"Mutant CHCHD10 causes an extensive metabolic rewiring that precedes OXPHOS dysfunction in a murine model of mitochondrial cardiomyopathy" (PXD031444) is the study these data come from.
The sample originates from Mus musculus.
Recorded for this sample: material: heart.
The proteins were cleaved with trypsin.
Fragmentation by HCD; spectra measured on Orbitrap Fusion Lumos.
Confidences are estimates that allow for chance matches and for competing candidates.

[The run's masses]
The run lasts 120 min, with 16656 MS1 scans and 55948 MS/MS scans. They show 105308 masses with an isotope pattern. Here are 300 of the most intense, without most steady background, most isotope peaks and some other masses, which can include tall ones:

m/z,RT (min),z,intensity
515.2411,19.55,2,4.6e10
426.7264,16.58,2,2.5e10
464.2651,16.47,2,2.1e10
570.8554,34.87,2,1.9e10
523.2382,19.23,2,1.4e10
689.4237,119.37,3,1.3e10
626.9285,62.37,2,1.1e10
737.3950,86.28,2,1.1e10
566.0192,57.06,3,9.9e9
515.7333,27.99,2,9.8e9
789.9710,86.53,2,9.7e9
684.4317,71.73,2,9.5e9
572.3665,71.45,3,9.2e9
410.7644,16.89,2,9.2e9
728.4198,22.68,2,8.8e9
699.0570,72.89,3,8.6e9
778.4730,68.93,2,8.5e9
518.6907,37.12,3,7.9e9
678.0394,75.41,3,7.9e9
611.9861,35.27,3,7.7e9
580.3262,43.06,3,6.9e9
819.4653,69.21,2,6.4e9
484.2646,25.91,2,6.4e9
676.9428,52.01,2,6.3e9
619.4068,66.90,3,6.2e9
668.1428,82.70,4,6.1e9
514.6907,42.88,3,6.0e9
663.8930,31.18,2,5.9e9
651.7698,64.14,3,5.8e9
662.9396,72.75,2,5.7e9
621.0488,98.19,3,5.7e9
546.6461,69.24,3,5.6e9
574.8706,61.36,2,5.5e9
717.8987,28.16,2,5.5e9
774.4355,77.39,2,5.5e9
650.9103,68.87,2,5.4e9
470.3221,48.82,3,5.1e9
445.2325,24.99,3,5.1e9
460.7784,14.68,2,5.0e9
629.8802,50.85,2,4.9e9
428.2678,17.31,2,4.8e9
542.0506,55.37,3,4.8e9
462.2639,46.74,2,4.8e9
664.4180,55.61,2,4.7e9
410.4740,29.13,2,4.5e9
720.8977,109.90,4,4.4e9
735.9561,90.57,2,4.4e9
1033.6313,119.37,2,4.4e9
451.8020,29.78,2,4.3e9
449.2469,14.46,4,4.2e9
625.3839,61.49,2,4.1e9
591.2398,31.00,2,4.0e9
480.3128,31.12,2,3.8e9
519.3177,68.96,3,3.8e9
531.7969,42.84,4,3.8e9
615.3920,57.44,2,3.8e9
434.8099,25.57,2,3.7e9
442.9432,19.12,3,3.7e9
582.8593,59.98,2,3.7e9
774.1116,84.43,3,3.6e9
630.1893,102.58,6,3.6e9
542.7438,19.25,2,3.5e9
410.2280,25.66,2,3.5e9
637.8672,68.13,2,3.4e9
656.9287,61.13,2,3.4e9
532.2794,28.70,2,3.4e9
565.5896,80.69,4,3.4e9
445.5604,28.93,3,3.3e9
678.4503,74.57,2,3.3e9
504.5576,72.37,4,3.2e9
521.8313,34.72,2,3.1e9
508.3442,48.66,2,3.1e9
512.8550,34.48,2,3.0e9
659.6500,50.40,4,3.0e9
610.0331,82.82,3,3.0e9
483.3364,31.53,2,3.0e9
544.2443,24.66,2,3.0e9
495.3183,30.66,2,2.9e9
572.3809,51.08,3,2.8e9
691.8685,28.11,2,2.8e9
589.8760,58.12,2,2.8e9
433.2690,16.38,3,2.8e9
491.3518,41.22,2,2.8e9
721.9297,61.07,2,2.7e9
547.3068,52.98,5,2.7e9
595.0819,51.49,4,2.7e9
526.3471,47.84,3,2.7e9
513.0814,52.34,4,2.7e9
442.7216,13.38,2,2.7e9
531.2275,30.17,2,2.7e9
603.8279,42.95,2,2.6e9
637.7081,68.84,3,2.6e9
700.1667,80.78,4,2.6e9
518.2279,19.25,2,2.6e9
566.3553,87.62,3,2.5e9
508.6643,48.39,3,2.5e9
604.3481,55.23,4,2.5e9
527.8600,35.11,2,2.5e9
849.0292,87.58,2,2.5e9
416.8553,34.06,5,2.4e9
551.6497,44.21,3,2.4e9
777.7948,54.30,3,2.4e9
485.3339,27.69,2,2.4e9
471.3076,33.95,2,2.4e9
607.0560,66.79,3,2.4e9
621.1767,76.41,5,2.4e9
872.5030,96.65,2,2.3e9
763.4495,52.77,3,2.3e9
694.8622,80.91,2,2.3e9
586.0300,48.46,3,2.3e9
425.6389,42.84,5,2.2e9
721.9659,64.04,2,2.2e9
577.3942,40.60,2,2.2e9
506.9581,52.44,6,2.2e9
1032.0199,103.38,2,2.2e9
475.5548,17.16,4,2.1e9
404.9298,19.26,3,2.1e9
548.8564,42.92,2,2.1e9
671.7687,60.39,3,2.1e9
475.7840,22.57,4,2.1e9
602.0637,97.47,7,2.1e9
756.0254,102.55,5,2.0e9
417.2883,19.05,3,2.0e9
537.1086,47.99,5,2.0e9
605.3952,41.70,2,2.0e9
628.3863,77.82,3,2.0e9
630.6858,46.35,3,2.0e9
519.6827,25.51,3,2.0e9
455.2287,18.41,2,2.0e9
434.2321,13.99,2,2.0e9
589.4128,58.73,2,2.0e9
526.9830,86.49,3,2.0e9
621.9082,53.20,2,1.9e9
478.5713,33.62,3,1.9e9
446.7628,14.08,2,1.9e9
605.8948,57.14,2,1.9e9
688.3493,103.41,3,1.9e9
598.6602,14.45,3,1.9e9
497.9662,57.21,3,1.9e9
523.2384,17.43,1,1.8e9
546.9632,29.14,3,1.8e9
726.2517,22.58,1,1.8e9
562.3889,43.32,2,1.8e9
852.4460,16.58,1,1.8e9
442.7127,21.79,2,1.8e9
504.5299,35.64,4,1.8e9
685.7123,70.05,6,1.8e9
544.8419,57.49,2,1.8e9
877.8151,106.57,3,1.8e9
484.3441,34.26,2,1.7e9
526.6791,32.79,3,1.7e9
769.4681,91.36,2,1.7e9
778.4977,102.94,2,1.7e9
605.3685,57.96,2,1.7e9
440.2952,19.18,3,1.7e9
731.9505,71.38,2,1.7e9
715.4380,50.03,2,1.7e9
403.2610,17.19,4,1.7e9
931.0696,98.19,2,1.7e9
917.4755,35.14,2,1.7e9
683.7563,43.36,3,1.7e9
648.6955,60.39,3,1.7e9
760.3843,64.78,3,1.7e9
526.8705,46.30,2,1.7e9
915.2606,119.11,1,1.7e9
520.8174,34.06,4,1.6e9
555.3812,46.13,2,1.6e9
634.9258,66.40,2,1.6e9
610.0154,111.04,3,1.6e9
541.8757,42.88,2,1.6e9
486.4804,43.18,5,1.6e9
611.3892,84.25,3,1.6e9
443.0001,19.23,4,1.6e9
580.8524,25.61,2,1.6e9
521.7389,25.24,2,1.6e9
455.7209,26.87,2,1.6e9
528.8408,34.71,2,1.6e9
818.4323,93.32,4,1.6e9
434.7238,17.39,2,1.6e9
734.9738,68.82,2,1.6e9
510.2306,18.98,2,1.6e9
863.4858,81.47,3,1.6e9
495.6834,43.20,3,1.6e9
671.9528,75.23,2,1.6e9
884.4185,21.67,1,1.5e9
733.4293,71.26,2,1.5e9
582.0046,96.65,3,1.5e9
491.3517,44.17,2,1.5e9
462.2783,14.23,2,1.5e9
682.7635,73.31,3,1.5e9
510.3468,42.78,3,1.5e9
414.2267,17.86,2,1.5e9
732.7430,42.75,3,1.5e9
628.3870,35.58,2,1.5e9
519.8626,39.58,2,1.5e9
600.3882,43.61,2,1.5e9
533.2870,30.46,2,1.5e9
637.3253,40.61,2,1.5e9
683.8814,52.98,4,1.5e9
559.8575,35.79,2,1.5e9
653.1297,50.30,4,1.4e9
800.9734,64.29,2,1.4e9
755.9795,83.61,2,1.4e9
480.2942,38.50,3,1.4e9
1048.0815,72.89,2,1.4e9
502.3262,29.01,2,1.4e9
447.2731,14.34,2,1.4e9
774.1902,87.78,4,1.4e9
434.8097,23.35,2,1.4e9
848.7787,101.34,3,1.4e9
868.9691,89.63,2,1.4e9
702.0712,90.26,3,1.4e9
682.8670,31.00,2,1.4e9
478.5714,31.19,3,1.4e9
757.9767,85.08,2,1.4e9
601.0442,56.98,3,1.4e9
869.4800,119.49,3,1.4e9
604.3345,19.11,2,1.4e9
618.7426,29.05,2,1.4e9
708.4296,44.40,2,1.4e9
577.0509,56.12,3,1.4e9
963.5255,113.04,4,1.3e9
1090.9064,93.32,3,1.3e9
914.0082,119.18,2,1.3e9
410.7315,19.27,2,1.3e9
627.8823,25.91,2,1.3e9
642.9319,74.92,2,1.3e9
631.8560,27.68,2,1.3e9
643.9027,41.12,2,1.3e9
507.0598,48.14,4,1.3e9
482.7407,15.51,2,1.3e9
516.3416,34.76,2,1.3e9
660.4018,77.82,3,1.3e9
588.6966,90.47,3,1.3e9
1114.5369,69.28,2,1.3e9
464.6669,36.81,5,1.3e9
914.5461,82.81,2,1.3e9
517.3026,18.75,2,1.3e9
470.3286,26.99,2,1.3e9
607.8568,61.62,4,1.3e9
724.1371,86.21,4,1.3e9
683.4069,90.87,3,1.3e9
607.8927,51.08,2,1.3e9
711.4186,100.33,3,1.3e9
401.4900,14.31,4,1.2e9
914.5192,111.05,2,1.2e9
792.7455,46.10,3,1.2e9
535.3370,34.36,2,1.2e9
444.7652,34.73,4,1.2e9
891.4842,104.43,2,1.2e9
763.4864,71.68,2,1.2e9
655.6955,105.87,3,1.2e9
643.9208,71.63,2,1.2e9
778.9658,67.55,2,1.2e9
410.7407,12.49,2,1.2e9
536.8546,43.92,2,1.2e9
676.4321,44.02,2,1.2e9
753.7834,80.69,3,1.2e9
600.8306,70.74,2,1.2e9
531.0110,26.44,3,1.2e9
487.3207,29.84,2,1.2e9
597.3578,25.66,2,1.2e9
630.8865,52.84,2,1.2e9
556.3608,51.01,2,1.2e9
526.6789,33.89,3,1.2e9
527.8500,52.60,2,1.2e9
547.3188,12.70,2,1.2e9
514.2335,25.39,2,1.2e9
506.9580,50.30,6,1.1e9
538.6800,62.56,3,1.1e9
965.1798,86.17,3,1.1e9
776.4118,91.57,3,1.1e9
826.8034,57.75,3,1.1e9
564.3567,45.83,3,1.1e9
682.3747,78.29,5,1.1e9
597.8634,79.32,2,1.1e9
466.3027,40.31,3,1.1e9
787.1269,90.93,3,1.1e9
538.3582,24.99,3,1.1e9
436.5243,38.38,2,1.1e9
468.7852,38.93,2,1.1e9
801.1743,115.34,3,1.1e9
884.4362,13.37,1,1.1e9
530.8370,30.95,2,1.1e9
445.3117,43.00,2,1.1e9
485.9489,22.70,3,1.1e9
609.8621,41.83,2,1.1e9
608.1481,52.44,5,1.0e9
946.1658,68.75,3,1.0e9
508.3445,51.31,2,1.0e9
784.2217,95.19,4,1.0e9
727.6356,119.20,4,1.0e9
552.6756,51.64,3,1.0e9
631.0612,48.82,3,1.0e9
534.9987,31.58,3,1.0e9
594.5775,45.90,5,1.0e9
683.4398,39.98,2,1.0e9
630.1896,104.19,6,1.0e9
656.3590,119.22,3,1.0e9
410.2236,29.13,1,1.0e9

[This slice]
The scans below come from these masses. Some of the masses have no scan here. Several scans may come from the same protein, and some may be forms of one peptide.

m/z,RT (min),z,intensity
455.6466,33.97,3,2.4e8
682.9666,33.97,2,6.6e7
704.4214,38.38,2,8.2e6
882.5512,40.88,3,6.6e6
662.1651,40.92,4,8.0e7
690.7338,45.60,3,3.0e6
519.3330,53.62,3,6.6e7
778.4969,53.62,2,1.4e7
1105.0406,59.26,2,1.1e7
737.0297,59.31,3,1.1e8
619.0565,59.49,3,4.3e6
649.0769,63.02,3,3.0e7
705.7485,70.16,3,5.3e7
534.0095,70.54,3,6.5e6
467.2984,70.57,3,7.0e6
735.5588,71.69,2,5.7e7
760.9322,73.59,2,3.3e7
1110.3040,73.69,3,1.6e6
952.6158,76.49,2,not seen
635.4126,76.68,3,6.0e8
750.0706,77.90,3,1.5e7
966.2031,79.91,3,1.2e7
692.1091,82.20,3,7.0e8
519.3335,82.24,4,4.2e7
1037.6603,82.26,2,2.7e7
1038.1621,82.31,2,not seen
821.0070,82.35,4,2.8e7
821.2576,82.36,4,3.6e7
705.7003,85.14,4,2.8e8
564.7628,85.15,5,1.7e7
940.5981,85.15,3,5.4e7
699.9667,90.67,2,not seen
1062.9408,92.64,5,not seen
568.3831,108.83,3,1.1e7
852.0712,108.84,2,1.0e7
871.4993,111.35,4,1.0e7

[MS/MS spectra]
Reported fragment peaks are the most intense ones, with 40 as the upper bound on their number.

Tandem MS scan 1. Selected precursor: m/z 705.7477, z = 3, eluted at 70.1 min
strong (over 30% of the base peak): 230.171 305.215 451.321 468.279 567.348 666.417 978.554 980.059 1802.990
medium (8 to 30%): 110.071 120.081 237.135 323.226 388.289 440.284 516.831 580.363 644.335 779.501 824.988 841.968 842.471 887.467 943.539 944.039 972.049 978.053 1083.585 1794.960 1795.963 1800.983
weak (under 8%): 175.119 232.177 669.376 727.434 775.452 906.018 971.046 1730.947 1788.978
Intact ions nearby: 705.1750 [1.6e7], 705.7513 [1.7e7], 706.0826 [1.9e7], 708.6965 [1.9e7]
Assignment: [+304.2071]-YVVLPRPVC[+57.0215]FEK[+304.2071]
Confidence: 99%
Labelled peaks: 120.081 imm. F, 305.215 whole tag, 440.284 a(1), 451.321 y(1), 468.279 b(1), 516.831 b(6)++, 567.348 b(2), 580.363 y(2), 666.417 b(3), 727.434 y(3), 779.501 b(4), 887.467 y(4), 1083.585 y(6)

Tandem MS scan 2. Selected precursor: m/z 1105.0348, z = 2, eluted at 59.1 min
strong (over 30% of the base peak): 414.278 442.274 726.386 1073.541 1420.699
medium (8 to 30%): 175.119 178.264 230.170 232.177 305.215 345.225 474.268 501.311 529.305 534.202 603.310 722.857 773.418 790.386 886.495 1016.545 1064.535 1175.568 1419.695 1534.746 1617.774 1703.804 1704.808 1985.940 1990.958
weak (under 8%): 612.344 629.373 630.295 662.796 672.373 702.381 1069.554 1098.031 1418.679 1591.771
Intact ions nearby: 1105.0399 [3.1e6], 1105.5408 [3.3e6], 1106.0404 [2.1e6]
Assignment: [+304.2071]-HSM[+15.9949]NPFC[+57.0215]EIAVEEAVR
Confidence: 90%
Labelled peaks: 175.119 y(1), 305.215 whole tag, 345.225 y(3), 414.278 a(1), 442.274 b(1), 474.268 y(4), 501.311 a(2), 529.305 b(2), 534.202 internal PFC[+57.0215]E, 603.310 y(5), 612.344 b(3)-CH4SO, 702.381 y(6), 726.386 b(4)-CH4SO, 773.418 y(7), 790.386 b(4), 886.495 y(8), 1175.568 y(10), 1419.695 y(12), 1420.699 y(12) M+1, 1703.804 y(15)-CH4SO

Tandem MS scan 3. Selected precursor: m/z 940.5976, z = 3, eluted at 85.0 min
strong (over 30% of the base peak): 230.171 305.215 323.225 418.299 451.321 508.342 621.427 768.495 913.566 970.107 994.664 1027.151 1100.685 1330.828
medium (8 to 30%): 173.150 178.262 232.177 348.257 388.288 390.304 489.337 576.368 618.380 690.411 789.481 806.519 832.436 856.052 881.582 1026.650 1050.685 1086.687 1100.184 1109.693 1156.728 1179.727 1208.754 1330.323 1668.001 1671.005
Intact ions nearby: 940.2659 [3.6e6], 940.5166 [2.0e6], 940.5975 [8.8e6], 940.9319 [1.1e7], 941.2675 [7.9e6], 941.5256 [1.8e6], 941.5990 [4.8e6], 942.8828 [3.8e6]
Assignment: [+304.2071]-LAEK[+304.2071]EK[+304.2071]VDLLFLGK[+304.2071]
Confidence: 99%
Labelled peaks: 305.215 whole tag, 390.304 a(1), 418.299 b(1), 451.321 y(1), 489.337 b(2), 508.342 y(2), 618.380 b(3), 621.427 y(3), 768.495 y(4), 806.519 b(6)++, 856.052 b(7)++, 881.582 y(5), 913.566 b(8)++, 970.107 b(9)++, 994.664 y(6), 1026.650 b(10)++, 1027.151 b(10)++ M+1, 1050.685 b(4), 1100.184 b(11)++, 1100.685 b(11)++ M+1, 1109.693 y(7), 1156.728 b(12)++, 1179.727 b(5), 1208.754 y(8)

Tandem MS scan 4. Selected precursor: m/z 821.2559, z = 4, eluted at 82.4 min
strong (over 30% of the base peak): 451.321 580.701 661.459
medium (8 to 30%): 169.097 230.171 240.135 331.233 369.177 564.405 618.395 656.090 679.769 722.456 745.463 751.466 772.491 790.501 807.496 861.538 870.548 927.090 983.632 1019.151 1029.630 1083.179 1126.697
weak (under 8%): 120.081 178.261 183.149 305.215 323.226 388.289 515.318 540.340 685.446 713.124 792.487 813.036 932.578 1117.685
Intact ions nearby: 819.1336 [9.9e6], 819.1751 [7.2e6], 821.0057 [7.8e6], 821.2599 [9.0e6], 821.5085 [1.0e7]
Assignment: [+304.2071]-K[+304.2071]VNEIK[+304.2071]DILAQSPAAEPLK[+304.2071] isolated at M+1
Confidence: 99%
Labelled peaks: 169.097 internal PA, 240.135 internal PAA, 305.215 whole tag, 331.233 y(3)++, 369.177 internal PAAE, 451.321 y(1), 515.318 y(7)++, 540.340 b(4)++, 564.405 y(2), 580.701 b(7)+++, 618.395 b(8)+++, 656.090 b(9)+++, 661.459 y(3), 679.769 b(10)+++, 722.456 b(11)+++, 751.466 b(12)+++, 772.491 y(4)-H2O, 790.501 y(4), 807.496 b(14)+++, 813.036 b(6)++, 861.538 y(5), 870.548 b(7)++, 927.090 b(8)++, 932.578 y(6), 983.632 b(9)++, 1019.151 b(10)++, 1029.630 y(7), 1083.179 b(11)++, 1117.685 b(12)-H2O++, 1126.697 b(12)++

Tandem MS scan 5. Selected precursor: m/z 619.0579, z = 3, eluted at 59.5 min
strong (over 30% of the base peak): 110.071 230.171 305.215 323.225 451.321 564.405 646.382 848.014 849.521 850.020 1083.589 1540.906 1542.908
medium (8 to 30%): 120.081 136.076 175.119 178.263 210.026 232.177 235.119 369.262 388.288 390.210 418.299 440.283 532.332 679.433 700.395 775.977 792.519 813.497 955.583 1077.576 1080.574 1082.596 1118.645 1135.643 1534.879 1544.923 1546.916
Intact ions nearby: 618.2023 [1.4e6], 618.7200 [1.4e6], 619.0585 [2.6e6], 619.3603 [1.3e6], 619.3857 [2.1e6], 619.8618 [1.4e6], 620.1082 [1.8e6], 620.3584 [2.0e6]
Assignment: [+304.2071]-K[+304.2071]YYLDLK[+304.2071]
Confidence: 99%
Labelled peaks: 136.076 imm. Y, 305.215 whole tag, 369.262 b(1)++, 451.321 y(1), 532.332 b(3)++, 564.405 y(2), 646.382 b(5)++, 679.433 y(3), 792.519 y(4), 955.583 y(5), 1118.645 y(6)

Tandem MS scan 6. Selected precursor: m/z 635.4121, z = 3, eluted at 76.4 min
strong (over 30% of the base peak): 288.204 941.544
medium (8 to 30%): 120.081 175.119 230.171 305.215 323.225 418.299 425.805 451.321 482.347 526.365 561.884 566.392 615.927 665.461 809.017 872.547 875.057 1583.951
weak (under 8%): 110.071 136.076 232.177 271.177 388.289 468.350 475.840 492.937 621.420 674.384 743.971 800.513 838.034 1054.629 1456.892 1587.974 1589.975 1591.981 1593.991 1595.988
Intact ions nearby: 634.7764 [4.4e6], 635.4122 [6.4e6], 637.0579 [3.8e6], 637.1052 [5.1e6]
Assignment: [+304.2071]-LK[+304.2071]LPAVVTADLR
Confidence: 99%
Labelled peaks: 175.119 y(1), 271.177 y(2)-NH3, 288.204 y(2), 305.215 whole tag, 418.299 b(1), 425.805 b(2)++, 482.347 b(3)++, 566.392 b(5)++, 615.927 b(6)++, 665.461 b(7)++, 674.384 y(6), 743.971 y(11)++, 809.017 b(10)++, 941.544 y(9), 1054.629 y(10)

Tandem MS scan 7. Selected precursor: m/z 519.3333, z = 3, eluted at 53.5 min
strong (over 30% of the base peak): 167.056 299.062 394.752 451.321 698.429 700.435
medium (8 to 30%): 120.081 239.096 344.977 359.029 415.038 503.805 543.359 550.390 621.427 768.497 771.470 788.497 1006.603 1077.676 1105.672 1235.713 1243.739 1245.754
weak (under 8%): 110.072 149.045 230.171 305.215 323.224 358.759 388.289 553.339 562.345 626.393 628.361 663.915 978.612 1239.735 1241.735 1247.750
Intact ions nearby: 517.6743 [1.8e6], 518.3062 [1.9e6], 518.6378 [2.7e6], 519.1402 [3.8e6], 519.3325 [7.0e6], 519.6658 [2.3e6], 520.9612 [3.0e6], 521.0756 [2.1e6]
Assignment: [+304.2071]-RVIDFAVK[+304.2071]
Confidence: 99%
Labelled peaks: 120.081 imm. F, 305.215 whole tag, 394.752 b(4)++, 451.321 y(1), 503.805 b(6)++, 543.359 b(2)-NH3, 550.390 y(2), 553.339 b(7)++, 621.427 y(3), 768.497 y(4), 771.470 b(4)-NH3, 788.497 b(4), 978.612 a(6), 1006.603 b(6), 1077.676 a(7), 1105.672 b(7)

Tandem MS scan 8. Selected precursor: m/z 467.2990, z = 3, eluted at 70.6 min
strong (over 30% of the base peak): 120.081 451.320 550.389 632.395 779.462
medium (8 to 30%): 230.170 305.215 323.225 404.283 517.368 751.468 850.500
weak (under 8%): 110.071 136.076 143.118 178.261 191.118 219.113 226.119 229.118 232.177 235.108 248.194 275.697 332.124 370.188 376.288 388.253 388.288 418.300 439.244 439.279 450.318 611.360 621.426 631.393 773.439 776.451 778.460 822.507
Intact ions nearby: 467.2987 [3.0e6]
Against scan 7, this peptide measures about 156.10 Da lighter. Recurring here: scan 7's y(1), y(2) and y(3). Moved by the same mass: scan 7's b(4) to 632.395 (b(3) here), b(6) to 850.500 (b(5) here).
Assignment: [+304.2071]-VIDFAVK[+304.2071]
Confidence: 99%
Labelled peaks: 120.081 imm. F, 191.118 internal FA-CO, 219.113 internal FA, 229.118 internal ID, 275.697 y(2)++, 305.215 whole tag, 376.288 a(1), 404.283 b(1), 451.320 y(1), 517.368 b(2), 550.389 y(2), 621.426 y(3), 632.395 b(3), 751.468 y(4)-NH3, 779.462 b(4), 822.507 a(5), 850.500 b(5)

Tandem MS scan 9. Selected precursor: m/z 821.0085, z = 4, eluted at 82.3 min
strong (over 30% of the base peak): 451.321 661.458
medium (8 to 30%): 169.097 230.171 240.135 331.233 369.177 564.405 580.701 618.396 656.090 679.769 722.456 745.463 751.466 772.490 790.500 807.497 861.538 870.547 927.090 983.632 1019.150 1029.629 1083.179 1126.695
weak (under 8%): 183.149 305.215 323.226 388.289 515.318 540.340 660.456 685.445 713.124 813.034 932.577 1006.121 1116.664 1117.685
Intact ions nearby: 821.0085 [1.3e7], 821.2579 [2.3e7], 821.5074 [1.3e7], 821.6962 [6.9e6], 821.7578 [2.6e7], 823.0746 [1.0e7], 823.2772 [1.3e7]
Assignment: [+304.2071]-K[+304.2071]VNEIK[+304.2071]DILAQSPAAEPLK[+304.2071]
Confidence: 99%
Labelled peaks: 169.097 internal PA, 240.135 internal PAA, 305.215 whole tag, 331.233 y(3)++, 369.177 internal PAAE, 451.321 y(1), 515.318 y(7)++, 540.340 b(4)++, 564.405 y(2), 580.701 b(7)+++, 618.396 b(8)+++, 656.090 b(9)+++, 661.458 y(3), 679.769 b(10)+++, 722.456 b(11)+++, 751.466 b(12)+++, 772.490 y(4)-H2O, 790.500 y(4), 807.497 b(14)+++, 813.034 b(6)++, 861.538 y(5), 870.547 b(7)++, 927.090 b(8)++, 932.577 y(6), 983.632 b(9)++, 1019.150 b(10)++, 1029.629 y(7), 1083.179 b(11)++, 1116.664 y(8), 1117.685 b(12)-H2O++, 1126.695 b(12)++

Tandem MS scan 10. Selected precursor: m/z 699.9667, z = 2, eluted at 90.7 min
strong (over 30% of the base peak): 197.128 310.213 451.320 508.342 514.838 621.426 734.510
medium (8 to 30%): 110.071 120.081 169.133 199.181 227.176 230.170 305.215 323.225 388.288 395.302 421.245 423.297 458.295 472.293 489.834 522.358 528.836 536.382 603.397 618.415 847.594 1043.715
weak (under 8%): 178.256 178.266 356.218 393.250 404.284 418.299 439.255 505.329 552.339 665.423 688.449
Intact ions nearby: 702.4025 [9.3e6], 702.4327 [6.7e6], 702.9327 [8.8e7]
Assignment: LLEPVLLLGK[+304.2071]
Confidence: 99%
Labelled peaks: 169.133 internal PV-CO, 197.128 internal PV, 199.181 a(2), 227.176 b(2), 305.215 whole tag, 310.213 internal PVL, 356.218 b(3), 423.297 internal PVLL, 439.255 internal LEPV, 451.320 y(1), 508.342 y(2), 522.358 y(7)++, 536.382 internal PVLLL, 552.339 b(5), 621.426 y(3), 665.423 b(6), 734.510 y(4), 847.594 y(5), 1043.715 y(7)

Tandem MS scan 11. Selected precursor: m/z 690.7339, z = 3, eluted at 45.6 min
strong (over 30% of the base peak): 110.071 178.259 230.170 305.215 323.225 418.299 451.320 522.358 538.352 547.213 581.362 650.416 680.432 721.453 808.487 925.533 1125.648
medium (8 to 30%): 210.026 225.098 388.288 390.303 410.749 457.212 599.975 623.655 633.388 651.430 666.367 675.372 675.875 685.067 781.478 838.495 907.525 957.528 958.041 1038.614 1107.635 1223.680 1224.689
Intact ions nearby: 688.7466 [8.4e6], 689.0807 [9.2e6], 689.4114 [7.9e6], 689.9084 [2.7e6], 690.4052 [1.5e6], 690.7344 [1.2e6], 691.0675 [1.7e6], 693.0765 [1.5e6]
Assignment: [+304.2071]-IYVTGSLSHSAQAK[+304.2071]
Confidence: 99%
Labelled peaks: 110.071 imm. H, 225.098 internal SH, 305.215 whole tag, 390.303 a(1), 418.299 b(1), 451.320 y(1), 522.358 y(2), 581.362 b(2), 633.388 y(3)-NH3, 650.416 y(3), 666.367 b(10)-H2O++, 675.372 b(10)++, 675.875 b(10)++ M+1, 680.432 b(3), 721.453 y(4), 781.478 b(4), 808.487 y(5), 838.495 b(5), 907.525 b(6)-H2O, 925.533 b(6), 1038.614 b(7), 1107.635 b(8)-H2O, 1125.648 b(8)

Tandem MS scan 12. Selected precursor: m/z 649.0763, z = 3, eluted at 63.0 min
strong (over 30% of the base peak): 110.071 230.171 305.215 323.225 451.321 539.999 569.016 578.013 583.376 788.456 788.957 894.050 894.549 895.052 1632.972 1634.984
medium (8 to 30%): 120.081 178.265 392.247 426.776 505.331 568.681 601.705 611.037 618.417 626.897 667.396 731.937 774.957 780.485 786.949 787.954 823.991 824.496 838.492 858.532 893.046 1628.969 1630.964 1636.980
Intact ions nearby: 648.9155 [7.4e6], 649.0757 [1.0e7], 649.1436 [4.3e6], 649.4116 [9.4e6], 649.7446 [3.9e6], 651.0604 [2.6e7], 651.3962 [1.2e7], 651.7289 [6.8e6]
Assignment: [+304.2071]-SLLK[+304.2071]DISEK[+304.2071]
Confidence: 90%
Labelled peaks: 305.215 whole tag, 392.247 b(1), 451.321 y(1), 505.331 b(2), 583.376 b(5)++, 618.417 b(3), 667.396 y(3), 780.485 y(4)

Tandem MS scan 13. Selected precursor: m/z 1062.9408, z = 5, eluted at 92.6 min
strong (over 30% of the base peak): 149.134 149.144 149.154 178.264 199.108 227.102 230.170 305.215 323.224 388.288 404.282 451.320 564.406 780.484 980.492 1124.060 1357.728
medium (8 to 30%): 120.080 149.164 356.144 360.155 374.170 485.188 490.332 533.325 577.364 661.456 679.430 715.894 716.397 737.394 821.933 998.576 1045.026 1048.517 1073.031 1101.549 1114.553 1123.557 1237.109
Assignment: [+304.2071]-VEQQ[+0.9840]EEILRPDTTDQGTPEFPEEELC[+57.0215]SGK[+304.2071]PFDAFTDLK[+304.2071] isolated at M+1
Confidence: 50%
Other candidates: [+304.2071]-VEQ[+0.9840]QEEILRPDTTDQGTPEFPEEELC[+57.0215]SGK[+304.2071]PFDAFTDLK[+304.2071] isolated at M+1 [40%]
Labelled peaks (first sequence): 120.080 imm. F, 305.215 whole tag, 356.144 internal PEE, 360.155 internal PFD, 374.170 internal PEF, 404.282 b(1), 451.320 y(1), 485.188 internal PEEE, 533.325 b(2), 564.406 y(2), 577.364 internal SGK[+304.2071], 679.430 y(3), 715.894 b(9)++, 716.397 b(9)++ M+1, 737.394 internal C[+57.0215]SGK[+304.2071], 780.484 y(4), 821.933 b(11)++, 980.492 b(14)++, 998.576 y(6), 1048.517 b(6), 1073.031 b(16)++, 1114.553 b(17)-H2O++, 1123.557 b(17)++, 1124.060 b(17)++ M+1, 1357.728 y(9)

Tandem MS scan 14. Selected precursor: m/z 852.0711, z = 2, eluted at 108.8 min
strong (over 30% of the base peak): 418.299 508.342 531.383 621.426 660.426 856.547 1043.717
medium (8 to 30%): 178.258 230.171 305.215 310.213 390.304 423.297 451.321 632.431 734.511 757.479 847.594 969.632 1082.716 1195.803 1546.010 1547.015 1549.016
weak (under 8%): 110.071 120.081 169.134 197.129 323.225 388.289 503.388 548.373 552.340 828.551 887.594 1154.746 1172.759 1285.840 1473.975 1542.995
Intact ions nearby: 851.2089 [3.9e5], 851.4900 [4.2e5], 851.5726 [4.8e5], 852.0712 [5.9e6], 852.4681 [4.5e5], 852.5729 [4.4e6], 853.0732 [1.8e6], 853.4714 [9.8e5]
Relative to scan 10, the neutral mass is about 304.21 Da heavier. Recurring here: that scan's y(1), y(2), y(3), y(4), y(5) and y(7). Shifted by that mass: that scan's b(2) to 531.383, b(3) to 660.426, b(5) to 856.547, b(6) to 969.632.
Assignment: [+304.2071]-LLEPVLLLGK[+304.2071]
Confidence: 99%
Labelled peaks: 169.134 internal PV-CO, 197.129 internal PV, 305.215 whole tag, 310.213 internal PVL, 390.304 a(1), 418.299 b(1), 423.297 internal PVLL, 451.321 y(1), 503.388 a(2), 508.342 y(2), 531.383 b(2), 621.426 y(3), 632.431 a(3), 660.426 b(3), 734.511 y(4), 757.479 b(4), 828.551 a(5), 847.594 y(5), 856.547 b(5), 969.632 b(6), 1043.717 y(7), 1082.716 b(7), 1154.746 y(8)-H2O, 1172.759 y(8), 1195.803 b(8), 1285.840 y(9)

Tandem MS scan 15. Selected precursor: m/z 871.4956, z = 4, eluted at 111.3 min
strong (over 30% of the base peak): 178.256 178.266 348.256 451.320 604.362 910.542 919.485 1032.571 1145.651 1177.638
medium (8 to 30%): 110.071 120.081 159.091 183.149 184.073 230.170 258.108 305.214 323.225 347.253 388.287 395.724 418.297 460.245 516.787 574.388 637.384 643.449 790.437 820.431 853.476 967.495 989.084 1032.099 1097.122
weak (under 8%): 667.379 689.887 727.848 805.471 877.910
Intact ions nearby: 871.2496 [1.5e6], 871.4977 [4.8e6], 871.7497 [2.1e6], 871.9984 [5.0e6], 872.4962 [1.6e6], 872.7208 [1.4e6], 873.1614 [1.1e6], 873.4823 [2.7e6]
Assignment: unassigned

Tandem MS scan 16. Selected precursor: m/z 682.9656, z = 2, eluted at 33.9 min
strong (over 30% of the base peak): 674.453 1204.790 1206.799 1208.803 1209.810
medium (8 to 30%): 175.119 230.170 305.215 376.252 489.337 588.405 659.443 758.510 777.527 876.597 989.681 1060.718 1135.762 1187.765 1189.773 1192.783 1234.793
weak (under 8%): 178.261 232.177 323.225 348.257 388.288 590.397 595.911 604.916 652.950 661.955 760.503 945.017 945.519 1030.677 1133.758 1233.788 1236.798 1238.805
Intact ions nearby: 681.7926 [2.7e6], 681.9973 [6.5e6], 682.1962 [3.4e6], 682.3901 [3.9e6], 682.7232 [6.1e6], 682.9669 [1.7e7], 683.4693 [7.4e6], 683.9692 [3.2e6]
Assignment: [+304.2071]-ALVAVK[+304.2071]R
Confidence: 99%
Labelled peaks: 175.119 y(1), 305.215 whole tag, 348.257 a(1), 376.252 b(1), 489.337 b(2), 588.405 b(3), 590.397 y(2)-NH3, 595.911 b(6)++, 659.443 b(4), 674.453 parent-NH3++, 758.510 b(5), 760.503 y(4)-NH3, 777.527 y(4), 876.597 y(5), 989.681 y(6)

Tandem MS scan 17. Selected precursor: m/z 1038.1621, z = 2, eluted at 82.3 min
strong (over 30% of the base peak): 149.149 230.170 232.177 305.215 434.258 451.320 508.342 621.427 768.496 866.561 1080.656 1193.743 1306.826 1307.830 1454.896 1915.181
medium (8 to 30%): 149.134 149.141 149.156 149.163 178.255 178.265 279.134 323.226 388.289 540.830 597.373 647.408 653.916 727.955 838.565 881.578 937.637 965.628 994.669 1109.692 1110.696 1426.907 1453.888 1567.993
Assignment: [+304.2071]-EK[+304.2071]VDLLFLGK[+304.2071] isolated at M+1
Confidence: 99%
Labelled peaks: 305.215 whole tag, 434.258 b(1), 451.320 y(1), 508.342 y(2), 597.373 b(5)++, 621.427 y(3), 647.408 internal K[+304.2071]VD, 653.916 b(6)++, 768.496 y(4), 838.565 a(2), 866.561 b(2), 881.578 y(5), 937.637 a(3), 965.628 b(3), 994.669 y(6), 1080.656 b(4), 1109.692 y(7), 1110.696 y(7) M+1, 1193.743 b(5), 1306.826 b(6), 1307.830 b(6) M+1, 1453.888 b(7), 1454.896 b(7) M+1

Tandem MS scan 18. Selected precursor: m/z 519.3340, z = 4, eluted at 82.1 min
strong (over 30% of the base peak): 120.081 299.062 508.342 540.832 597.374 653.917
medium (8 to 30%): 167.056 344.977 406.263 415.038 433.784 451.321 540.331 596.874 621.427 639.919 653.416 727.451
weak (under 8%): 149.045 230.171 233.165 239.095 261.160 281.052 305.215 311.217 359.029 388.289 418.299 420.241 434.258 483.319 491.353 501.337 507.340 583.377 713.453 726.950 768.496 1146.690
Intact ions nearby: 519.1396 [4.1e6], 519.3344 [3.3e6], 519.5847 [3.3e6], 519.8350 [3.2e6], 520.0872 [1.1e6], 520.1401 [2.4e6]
Compared with scan 3, the neutral mass is about 745.46 Da lighter. Shared peaks include scan 3's y(1), y(2), y(3) and y(4). Shifted by that mass, divided by the ion's charge: that scan's b(5) to 434.258 (b(1) here), b(6)++ to 433.784 (b(2)++ here), b(7)++ to 483.319 (b(3)++ here), b(8)++ to 540.832 (b(4)++ here), b(9)++ to 597.374 (b(5)++ here).
Assignment: [+304.2071]-EK[+304.2071]VDLLFLGK[+304.2071]
Confidence: 99%
Labelled peaks: 120.081 imm. F, 233.165 internal LF-CO, 261.160 internal LF, 305.215 whole tag, 311.217 y(3)++, 406.263 a(1), 433.784 b(2)++, 434.258 b(1), 451.321 y(1), 483.319 b(3)++, 508.342 y(2), 540.832 b(4)++, 597.374 b(5)++, 621.427 y(3), 653.917 b(6)++, 727.451 b(7)++, 768.496 y(4)

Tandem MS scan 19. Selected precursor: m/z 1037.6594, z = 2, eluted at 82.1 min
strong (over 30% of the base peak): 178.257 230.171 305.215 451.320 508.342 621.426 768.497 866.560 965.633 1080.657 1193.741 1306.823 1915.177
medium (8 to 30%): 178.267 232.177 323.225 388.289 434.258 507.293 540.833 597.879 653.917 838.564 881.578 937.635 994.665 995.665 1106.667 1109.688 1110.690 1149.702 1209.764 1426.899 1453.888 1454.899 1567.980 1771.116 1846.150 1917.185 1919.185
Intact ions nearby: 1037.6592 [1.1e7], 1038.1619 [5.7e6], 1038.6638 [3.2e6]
The same neutral mass as scan 18, in a different charge state and at about the same time. Recurring here: that scan's b(1), b(6)++, y(1), y(2), y(3) and y(4).
Assignment: [+304.2071]-EK[+304.2071]VDLLFLGK[+304.2071]
Confidence: 99%
Labelled peaks: 305.215 whole tag, 434.258 b(1), 451.320 y(1), 508.342 y(2), 621.426 y(3), 653.917 b(6)++, 768.497 y(4), 838.564 a(2), 866.560 b(2), 881.578 y(5), 937.635 a(3), 965.633 b(3), 994.665 y(6), 995.665 y(6) M+1, 1080.657 b(4), 1109.688 y(7), 1193.741 b(5), 1306.823 b(6), 1453.888 b(7), 1454.899 b(7) M+1

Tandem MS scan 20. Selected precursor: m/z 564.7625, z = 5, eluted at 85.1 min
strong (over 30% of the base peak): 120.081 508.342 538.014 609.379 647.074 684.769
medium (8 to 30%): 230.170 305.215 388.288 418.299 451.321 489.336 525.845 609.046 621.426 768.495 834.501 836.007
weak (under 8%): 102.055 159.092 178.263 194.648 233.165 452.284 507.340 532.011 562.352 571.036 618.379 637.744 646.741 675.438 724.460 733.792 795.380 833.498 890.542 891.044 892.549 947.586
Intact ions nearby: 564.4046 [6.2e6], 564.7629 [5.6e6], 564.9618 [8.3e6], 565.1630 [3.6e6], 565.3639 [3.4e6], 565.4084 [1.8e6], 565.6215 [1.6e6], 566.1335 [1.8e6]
The same neutral mass as scan 3, at another charge and at about the same time. Shared peaks include scan 3's b(1), b(2), b(3), y(1), y(2), y(3) and y(4).
Assignment: [+304.2071]-LAEK[+304.2071]EK[+304.2071]VDLLFLGK[+304.2071]
Confidence: 99%
Labelled peaks: 102.055 imm. E, 120.081 imm. F, 305.215 whole tag, 418.299 b(1), 451.321 y(1), 489.336 b(2), 508.342 y(2), 525.845 b(4)++, 538.014 b(6)+++, 562.352 internal EK[+304.2071], 571.036 b(7)+++, 609.379 b(8)+++, 618.379 b(3), 621.426 y(3), 647.074 b(9)+++, 684.769 b(10)+++, 733.792 b(11)+++, 768.495 y(4)

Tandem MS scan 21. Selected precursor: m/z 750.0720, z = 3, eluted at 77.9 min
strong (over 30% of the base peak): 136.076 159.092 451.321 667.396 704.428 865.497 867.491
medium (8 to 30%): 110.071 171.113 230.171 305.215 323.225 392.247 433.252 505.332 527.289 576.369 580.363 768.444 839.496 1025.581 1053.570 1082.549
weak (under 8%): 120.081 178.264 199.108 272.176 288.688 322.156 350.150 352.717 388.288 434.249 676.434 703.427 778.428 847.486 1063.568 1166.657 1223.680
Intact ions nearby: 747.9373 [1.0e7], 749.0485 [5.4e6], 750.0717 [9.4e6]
Assignment: [+304.2071]-SIAQYWLGC[+57.0215]PTSEK[+304.2071]
Confidence: 99%
Labelled peaks: 136.076 imm. Y, 159.092 imm. W, 171.113 internal LG, 199.108 internal PT, 305.215 whole tag, 322.156 internal YW-CO, 350.150 internal YW, 392.247 b(1), 433.252 y(5)++, 451.321 y(1), 505.332 b(2), 576.369 b(3), 580.363 y(2), 667.396 y(3), 676.434 a(4), 704.428 b(4), 768.444 y(4), 839.496 a(5), 847.486 y(5)-H2O, 865.497 y(5), 867.491 b(5), 1025.581 a(6), 1053.570 b(6), 1082.549 y(7), 1166.657 b(7), 1223.680 b(8)

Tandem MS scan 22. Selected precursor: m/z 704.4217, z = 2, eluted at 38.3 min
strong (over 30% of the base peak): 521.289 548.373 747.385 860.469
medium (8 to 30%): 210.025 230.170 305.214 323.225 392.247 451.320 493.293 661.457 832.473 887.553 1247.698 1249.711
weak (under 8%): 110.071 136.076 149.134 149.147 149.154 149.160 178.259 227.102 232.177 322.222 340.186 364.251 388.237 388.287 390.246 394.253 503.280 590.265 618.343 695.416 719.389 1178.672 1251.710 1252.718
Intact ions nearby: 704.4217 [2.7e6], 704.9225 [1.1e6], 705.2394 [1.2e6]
Assignment: [+304.2071]-SELPEPK[+304.2071]
Confidence: 75%
Labelled peaks: 227.102 internal PE, 305.214 whole tag, 340.186 internal ELP, 364.251 a(1), 392.247 b(1), 451.320 y(1), 493.293 a(2), 503.280 b(2)-H2O, 521.289 b(2), 548.373 y(2), 695.416 parent-H2O++, 832.473 a(5), 860.469 b(5), 887.553 y(5)

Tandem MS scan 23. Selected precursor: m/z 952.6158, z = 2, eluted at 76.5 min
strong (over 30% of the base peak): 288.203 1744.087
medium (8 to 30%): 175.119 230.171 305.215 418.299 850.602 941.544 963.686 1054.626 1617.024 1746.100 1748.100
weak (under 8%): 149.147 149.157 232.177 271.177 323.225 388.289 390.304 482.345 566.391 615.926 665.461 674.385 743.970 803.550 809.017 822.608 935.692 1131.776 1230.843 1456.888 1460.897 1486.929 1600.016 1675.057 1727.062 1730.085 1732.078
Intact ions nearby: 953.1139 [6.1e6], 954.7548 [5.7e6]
The same neutral mass as scan 6, at another charge and at about the same time. The peaks in common include scan 6's b(7)++, b(10)++, y(1), y(2), y(6), y(9), y(10) and y(11)++.
Assignment: [+304.2071]-LK[+304.2071]LPAVVTADLR
Confidence: 99%
Labelled peaks: 175.119 y(1), 271.177 y(2)-NH3, 288.203 y(2), 305.215 whole tag, 390.304 a(1), 418.299 b(1), 615.926 b(6)++, 665.461 b(7)++, 674.385 y(6), 743.970 y(11)++, 809.017 b(10)++, 822.608 a(2), 850.602 b(2), 935.692 a(3), 941.544 y(9), 963.686 b(3), 1054.626 y(10), 1131.776 b(5), 1230.843 b(6), 1486.929 y(11), 1617.024 b(10)

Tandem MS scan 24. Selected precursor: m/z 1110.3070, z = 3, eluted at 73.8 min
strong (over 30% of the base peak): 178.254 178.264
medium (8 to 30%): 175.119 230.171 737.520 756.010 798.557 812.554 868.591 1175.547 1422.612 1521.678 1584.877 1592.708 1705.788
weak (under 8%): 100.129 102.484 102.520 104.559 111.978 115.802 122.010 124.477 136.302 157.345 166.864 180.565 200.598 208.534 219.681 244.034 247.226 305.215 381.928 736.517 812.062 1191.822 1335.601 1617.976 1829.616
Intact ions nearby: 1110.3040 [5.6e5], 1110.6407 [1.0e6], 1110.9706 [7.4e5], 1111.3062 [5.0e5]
Assignment: [+304.2071]-K[+304.2071]LVK[+304.2071]EIIAVSC[+57.0215]GPSQC[+57.0215]QETIR
Confidence: 90%
Labelled peaks: 175.119 y(1), 305.215 whole tag, 737.520 b(1), 756.010 b(5)++, 812.554 b(6)++, 1175.547 y(10), 1422.612 y(12), 1521.678 y(13), 1592.708 y(14), 1705.788 y(15)

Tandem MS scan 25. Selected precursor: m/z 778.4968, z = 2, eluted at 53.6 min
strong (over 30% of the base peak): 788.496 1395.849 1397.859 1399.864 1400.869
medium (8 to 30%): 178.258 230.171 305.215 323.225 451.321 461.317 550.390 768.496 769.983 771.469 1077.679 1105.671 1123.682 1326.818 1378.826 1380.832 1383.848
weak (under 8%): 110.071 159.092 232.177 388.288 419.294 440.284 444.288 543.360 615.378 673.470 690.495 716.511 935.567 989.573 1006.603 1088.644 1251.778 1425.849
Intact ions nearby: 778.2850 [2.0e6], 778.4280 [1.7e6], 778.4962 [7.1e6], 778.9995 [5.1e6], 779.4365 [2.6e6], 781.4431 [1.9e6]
Same neutral mass as scan 7, in a different charge state and at about the same time. Recurring here: scan 7's b(4), b(6), b(7), y(1), y(2) and y(4).
Assignment: [+304.2071]-RVIDFAVK[+304.2071]
Confidence: 99%
Labelled peaks: 305.215 whole tag, 451.321 y(1), 461.317 b(1), 543.360 b(2)-NH3, 550.390 y(2), 673.470 b(3), 768.496 y(4), 769.983 parent-NH3++, 771.469 b(4)-NH3, 788.496 b(4), 935.567 b(5), 989.573 b(6)-NH3, 1006.603 b(6), 1077.679 a(7), 1088.644 b(7)-NH3, 1105.671 b(7)

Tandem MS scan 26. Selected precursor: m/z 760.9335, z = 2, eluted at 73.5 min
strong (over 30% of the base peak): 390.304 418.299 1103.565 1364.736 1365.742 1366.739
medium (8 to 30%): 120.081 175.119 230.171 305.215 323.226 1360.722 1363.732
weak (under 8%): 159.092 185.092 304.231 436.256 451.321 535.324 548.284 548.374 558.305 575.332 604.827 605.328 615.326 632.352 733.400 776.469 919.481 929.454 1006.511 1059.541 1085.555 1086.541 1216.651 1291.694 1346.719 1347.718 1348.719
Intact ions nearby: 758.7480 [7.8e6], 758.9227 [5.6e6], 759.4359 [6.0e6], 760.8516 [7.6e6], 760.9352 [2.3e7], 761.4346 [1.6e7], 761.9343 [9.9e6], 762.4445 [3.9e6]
Assignment: [+304.2071]-IPSWTGPGFVR
Confidence: 99%
Labelled peaks: 120.081 imm. F, 159.092 imm. W, 175.119 y(1), 185.092 internal PS, 305.215 whole tag, 390.304 a(1), 418.299 b(1), 558.305 y(5)-NH3, 575.332 y(5), 615.326 y(6)-NH3, 632.352 y(6), 733.400 y(7), 919.481 y(8), 1006.511 y(9), 1085.555 y(10)-H2O, 1086.541 y(10)-NH3, 1103.565 y(10)

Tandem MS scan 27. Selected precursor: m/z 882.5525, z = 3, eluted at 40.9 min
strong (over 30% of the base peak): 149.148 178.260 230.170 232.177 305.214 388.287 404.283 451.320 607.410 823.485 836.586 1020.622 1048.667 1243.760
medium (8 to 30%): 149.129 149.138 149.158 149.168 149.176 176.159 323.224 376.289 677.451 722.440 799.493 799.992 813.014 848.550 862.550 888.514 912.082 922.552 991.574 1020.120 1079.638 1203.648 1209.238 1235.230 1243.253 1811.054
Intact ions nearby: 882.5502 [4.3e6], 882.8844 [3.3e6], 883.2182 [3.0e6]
Assignment: [+304.2071]-VK[+304.2071]PDK[+304.2071]SGVVTDGVK[+304.2071]
Confidence: 99%
Labelled peaks: 305.214 whole tag, 376.289 a(1), 404.283 b(1), 451.320 y(1), 607.410 y(3), 722.440 y(4), 799.493 y(10)++, 799.992 y(10)++ M+1, 813.014 b(7)++, 823.485 y(5), 836.586 b(2), 862.550 b(8)++, 888.514 internal PDK[+304.2071]SGV, 912.082 b(9)++, 922.552 y(6), 1020.120 b(11)++, 1048.667 b(4)

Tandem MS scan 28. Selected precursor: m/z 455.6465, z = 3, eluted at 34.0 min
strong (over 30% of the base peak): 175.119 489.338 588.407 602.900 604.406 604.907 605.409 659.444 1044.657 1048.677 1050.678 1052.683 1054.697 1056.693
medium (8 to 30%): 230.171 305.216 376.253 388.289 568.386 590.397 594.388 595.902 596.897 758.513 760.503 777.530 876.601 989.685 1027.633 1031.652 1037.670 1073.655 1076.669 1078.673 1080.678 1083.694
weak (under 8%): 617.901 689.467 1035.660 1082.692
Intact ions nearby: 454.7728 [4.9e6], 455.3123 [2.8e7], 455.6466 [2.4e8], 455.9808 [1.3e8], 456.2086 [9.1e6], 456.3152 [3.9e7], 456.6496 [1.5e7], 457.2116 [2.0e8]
The same neutral mass as scan 16, at another charge and at about the same time. Recurring here: scan 16's b(2), b(3), b(4), b(5), y(1), y(4), y(5) and y(6).
Assignment: [+304.2071]-ALVAVK[+304.2071]R
Confidence: 99%
Labelled peaks: 175.119 y(1), 305.216 whole tag, 376.253 b(1), 489.338 b(2), 588.407 b(3), 590.397 y(2)-NH3, 659.444 b(4), 689.467 y(3)-NH3, 758.513 b(5), 760.503 y(4)-NH3, 777.530 y(4), 876.601 y(5), 989.685 y(6)

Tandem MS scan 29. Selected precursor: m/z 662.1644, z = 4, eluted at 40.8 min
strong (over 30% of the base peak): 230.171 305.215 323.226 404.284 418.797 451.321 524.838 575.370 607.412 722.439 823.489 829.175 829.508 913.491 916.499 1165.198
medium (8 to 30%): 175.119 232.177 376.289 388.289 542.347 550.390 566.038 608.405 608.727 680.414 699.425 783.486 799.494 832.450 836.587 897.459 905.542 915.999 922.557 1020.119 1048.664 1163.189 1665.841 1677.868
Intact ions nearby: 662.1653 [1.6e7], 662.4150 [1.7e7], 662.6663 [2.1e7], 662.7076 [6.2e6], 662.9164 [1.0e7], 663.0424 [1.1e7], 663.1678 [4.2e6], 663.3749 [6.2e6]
The same neutral mass as scan 27, in a different charge state and at about the same time. Recurring here: scan 27's b(4), b(11)++, y(1), y(3), y(4), y(5), y(6) and y(10)++.
Assignment: [+304.2071]-VK[+304.2071]PDK[+304.2071]SGVVTDGVK[+304.2071]
Confidence: 99%
Labelled peaks: 305.215 whole tag, 376.289 a(1), 404.284 b(1), 418.797 b(2)++, 451.321 y(1), 524.838 b(4)++, 542.347 b(7)+++, 550.390 y(2), 575.370 b(8)+++, 607.412 y(3), 680.414 b(11)+++, 699.425 b(12)+++, 722.439 y(4), 799.494 y(10)++, 823.489 y(5), 836.587 b(2), 905.542 y(12)++, 922.557 y(6), 1020.119 b(11)++, 1048.664 b(4)

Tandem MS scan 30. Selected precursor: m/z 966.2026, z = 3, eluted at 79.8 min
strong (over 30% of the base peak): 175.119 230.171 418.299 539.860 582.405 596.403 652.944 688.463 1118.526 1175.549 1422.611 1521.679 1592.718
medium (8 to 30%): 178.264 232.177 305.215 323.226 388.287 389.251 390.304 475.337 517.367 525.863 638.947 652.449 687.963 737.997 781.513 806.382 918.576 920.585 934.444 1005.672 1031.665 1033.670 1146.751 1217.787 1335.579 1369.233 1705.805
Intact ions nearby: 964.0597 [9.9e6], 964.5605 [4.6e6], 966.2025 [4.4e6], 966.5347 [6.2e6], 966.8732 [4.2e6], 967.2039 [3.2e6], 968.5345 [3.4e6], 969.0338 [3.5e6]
Relative to scan 24, the neutral mass is about 432.31 Da lighter. Shared peaks include that scan's y(1), y(10), y(12), y(13), y(14) and y(15). Shifted by that mass, divided by the ion's charge: scan 24's b(5)++ to 539.860 (b(4)++ here), b(6)++ to 596.403 (b(5)++ here).
Assignment: [+304.2071]-LVK[+304.2071]EIIAVSC[+57.0215]GPSQC[+57.0215]QETIR
Confidence: 99%
Labelled peaks: 175.119 y(1), 305.215 whole tag, 389.251 y(3), 390.304 a(1), 418.299 b(1), 475.337 b(3)++, 517.367 b(2), 539.860 b(4)++, 596.403 b(5)++, 652.944 b(6)++, 688.463 b(7)++, 737.997 b(8)++, 781.513 b(9)++, 806.382 y(6), 934.444 y(7), 1118.526 y(9), 1175.549 y(10), 1335.579 y(11), 1422.611 y(12), 1521.679 y(13), 1592.718 y(14), 1705.805 y(15)

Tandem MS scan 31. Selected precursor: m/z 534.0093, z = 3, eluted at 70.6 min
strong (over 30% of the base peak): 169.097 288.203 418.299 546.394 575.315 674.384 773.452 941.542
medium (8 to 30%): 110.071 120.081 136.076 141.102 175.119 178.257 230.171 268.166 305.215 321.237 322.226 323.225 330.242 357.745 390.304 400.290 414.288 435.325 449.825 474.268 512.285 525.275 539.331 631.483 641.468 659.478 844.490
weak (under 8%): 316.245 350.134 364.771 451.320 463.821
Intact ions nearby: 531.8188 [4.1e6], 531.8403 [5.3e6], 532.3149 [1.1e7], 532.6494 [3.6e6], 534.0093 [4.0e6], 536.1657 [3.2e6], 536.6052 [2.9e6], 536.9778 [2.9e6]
Compared with scan 6, the neutral mass is about 304.21 Da lighter. Shared peaks include scan 6's y(1), y(2), y(6) and y(9). Shifted by that mass, divided by the ion's charge: that scan's b(3)++ to 330.242, b(5)++ to 414.288, b(6)++ to 463.821.
Assignment: LK[+304.2071]LPAVVTADLR
Confidence: 99%
Labelled peaks: 141.102 internal PA-CO, 169.097 internal PA, 175.119 y(1), 268.166 internal PAV, 288.203 y(2), 305.215 whole tag, 321.237 b(3)-H2O++, 330.242 b(3)++, 414.288 b(5)++, 463.821 b(6)++, 474.268 y(4), 546.394 b(2), 575.315 y(5), 631.483 a(3), 641.468 b(3)-H2O, 659.478 b(3), 674.384 y(6), 773.452 y(7), 844.490 y(8), 941.542 y(9)

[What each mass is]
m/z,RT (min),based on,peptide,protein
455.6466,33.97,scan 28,[+304.2071]-ALVAVK[+304.2071]R,Etfb
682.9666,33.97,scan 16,[+304.2071]-ALVAVK[+304.2071]R,Etfb
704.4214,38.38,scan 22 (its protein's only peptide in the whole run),[+304.2071]-SELPEPK[+304.2071] (uncertain),"Casp8ap2, if the peptide is right (rests on one peptide)"
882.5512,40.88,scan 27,[+304.2071]-VK[+304.2071]PDK[+304.2071]SGVVTDGVK[+304.2071],Etfb
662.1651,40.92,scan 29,[+304.2071]-VK[+304.2071]PDK[+304.2071]SGVVTDGVK[+304.2071],Etfb
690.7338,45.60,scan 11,[+304.2071]-IYVTGSLSHSAQAK[+304.2071],Vtn
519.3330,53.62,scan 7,[+304.2071]-RVIDFAVK[+304.2071],Etfb
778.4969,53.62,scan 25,[+304.2071]-RVIDFAVK[+304.2071],Etfb
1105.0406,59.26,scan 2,[+304.2071]-HSM[+15.9949]NPFC[+57.0215]EIAVEEAVR,Etfb
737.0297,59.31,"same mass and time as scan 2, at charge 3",[+304.2071]-HSM[+15.9949]NPFC[+57.0215]EIAVEEAVR,Etfb
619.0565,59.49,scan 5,[+304.2071]-K[+304.2071]YYLDLK[+304.2071],Purb (or a close relative)
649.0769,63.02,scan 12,[+304.2071]-SLLK[+304.2071]DISEK[+304.2071],Lamb1
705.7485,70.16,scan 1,[+304.2071]-YVVLPRPVC[+57.0215]FEK[+304.2071],Lamb1
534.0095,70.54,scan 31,LK[+304.2071]LPAVVTADLR,Etfb
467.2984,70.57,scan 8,[+304.2071]-VIDFAVK[+304.2071],Etfb
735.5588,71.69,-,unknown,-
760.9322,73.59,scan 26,[+304.2071]-IPSWTGPGFVR,Lamb1
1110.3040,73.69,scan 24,[+304.2071]-K[+304.2071]LVK[+304.2071]EIIAVSC[+57.0215]GPSQC[+57.0215]QETIR,Etfb
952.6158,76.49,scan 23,[+304.2071]-LK[+304.2071]LPAVVTADLR,Etfb
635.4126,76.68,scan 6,[+304.2071]-LK[+304.2071]LPAVVTADLR,Etfb
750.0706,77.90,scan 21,[+304.2071]-SIAQYWLGC[+57.0215]PTSEK[+304.2071],Vtn
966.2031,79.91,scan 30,[+304.2071]-LVK[+304.2071]EIIAVSC[+57.0215]GPSQC[+57.0215]QETIR,Etfb
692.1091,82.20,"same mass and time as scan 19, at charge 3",[+304.2071]-EK[+304.2071]VDLLFLGK[+304.2071],Etfb
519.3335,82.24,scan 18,[+304.2071]-EK[+304.2071]VDLLFLGK[+304.2071],Etfb
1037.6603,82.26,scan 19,[+304.2071]-EK[+304.2071]VDLLFLGK[+304.2071],Etfb
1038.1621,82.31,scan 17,[+304.2071]-EK[+304.2071]VDLLFLGK[+304.2071] isolated at M+1,Etfb
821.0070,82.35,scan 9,[+304.2071]-K[+304.2071]VNEIK[+304.2071]DILAQSPAAEPLK[+304.2071],Lamb1
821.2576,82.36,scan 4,[+304.2071]-K[+304.2071]VNEIK[+304.2071]DILAQSPAAEPLK[+304.2071] isolated at M+1,Lamb1
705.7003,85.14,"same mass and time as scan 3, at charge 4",[+304.2071]-LAEK[+304.2071]EK[+304.2071]VDLLFLGK[+304.2071],Etfb
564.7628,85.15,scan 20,[+304.2071]-LAEK[+304.2071]EK[+304.2071]VDLLFLGK[+304.2071],Etfb
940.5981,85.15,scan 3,[+304.2071]-LAEK[+304.2071]EK[+304.2071]VDLLFLGK[+304.2071],Etfb
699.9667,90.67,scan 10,LLEPVLLLGK[+304.2071],Rps16
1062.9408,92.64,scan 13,[+304.2071]-VEQQ[+0.9840]EEILRPDTTDQGTPEFPEEELC[+57.0215]SGK[+304.2071]PFDAFTDLK[+304.2071] isolated at M+1 (uncertain),Vtn
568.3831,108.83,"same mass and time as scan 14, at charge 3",[+304.2071]-LLEPVLLLGK[+304.2071],Rps16
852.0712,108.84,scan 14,[+304.2071]-LLEPVLLLGK[+304.2071],Rps16
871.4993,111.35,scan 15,unknown,-

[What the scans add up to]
- Scans 1, 4, 9, 12 and 26: 4 peptides of Laminin subunit beta-1 (Lamb1, P02469). These scans cover residues 580-590, 663-674, 1226-1244 and 1770-1778 of its 1786 residues.
- Scans 2, 3, 6, 7, 8, 16, 17, 18, 19, 20, 23, 24, 25, 27, 28, 29, 30 and 31: 10 peptides of Electron transfer flavoprotein subunit beta (Etfb, Q9DCW4). These scans cover residues 6-19, 22-51, 56-76, 111-124 and 175-186 of its 255 residues.
- Scans 11, 13 and 21: 3 peptides of Vitronectin (Vtn, P29788). These scans cover residues 130-167, 353-366 and 465-478 of its 478 residues.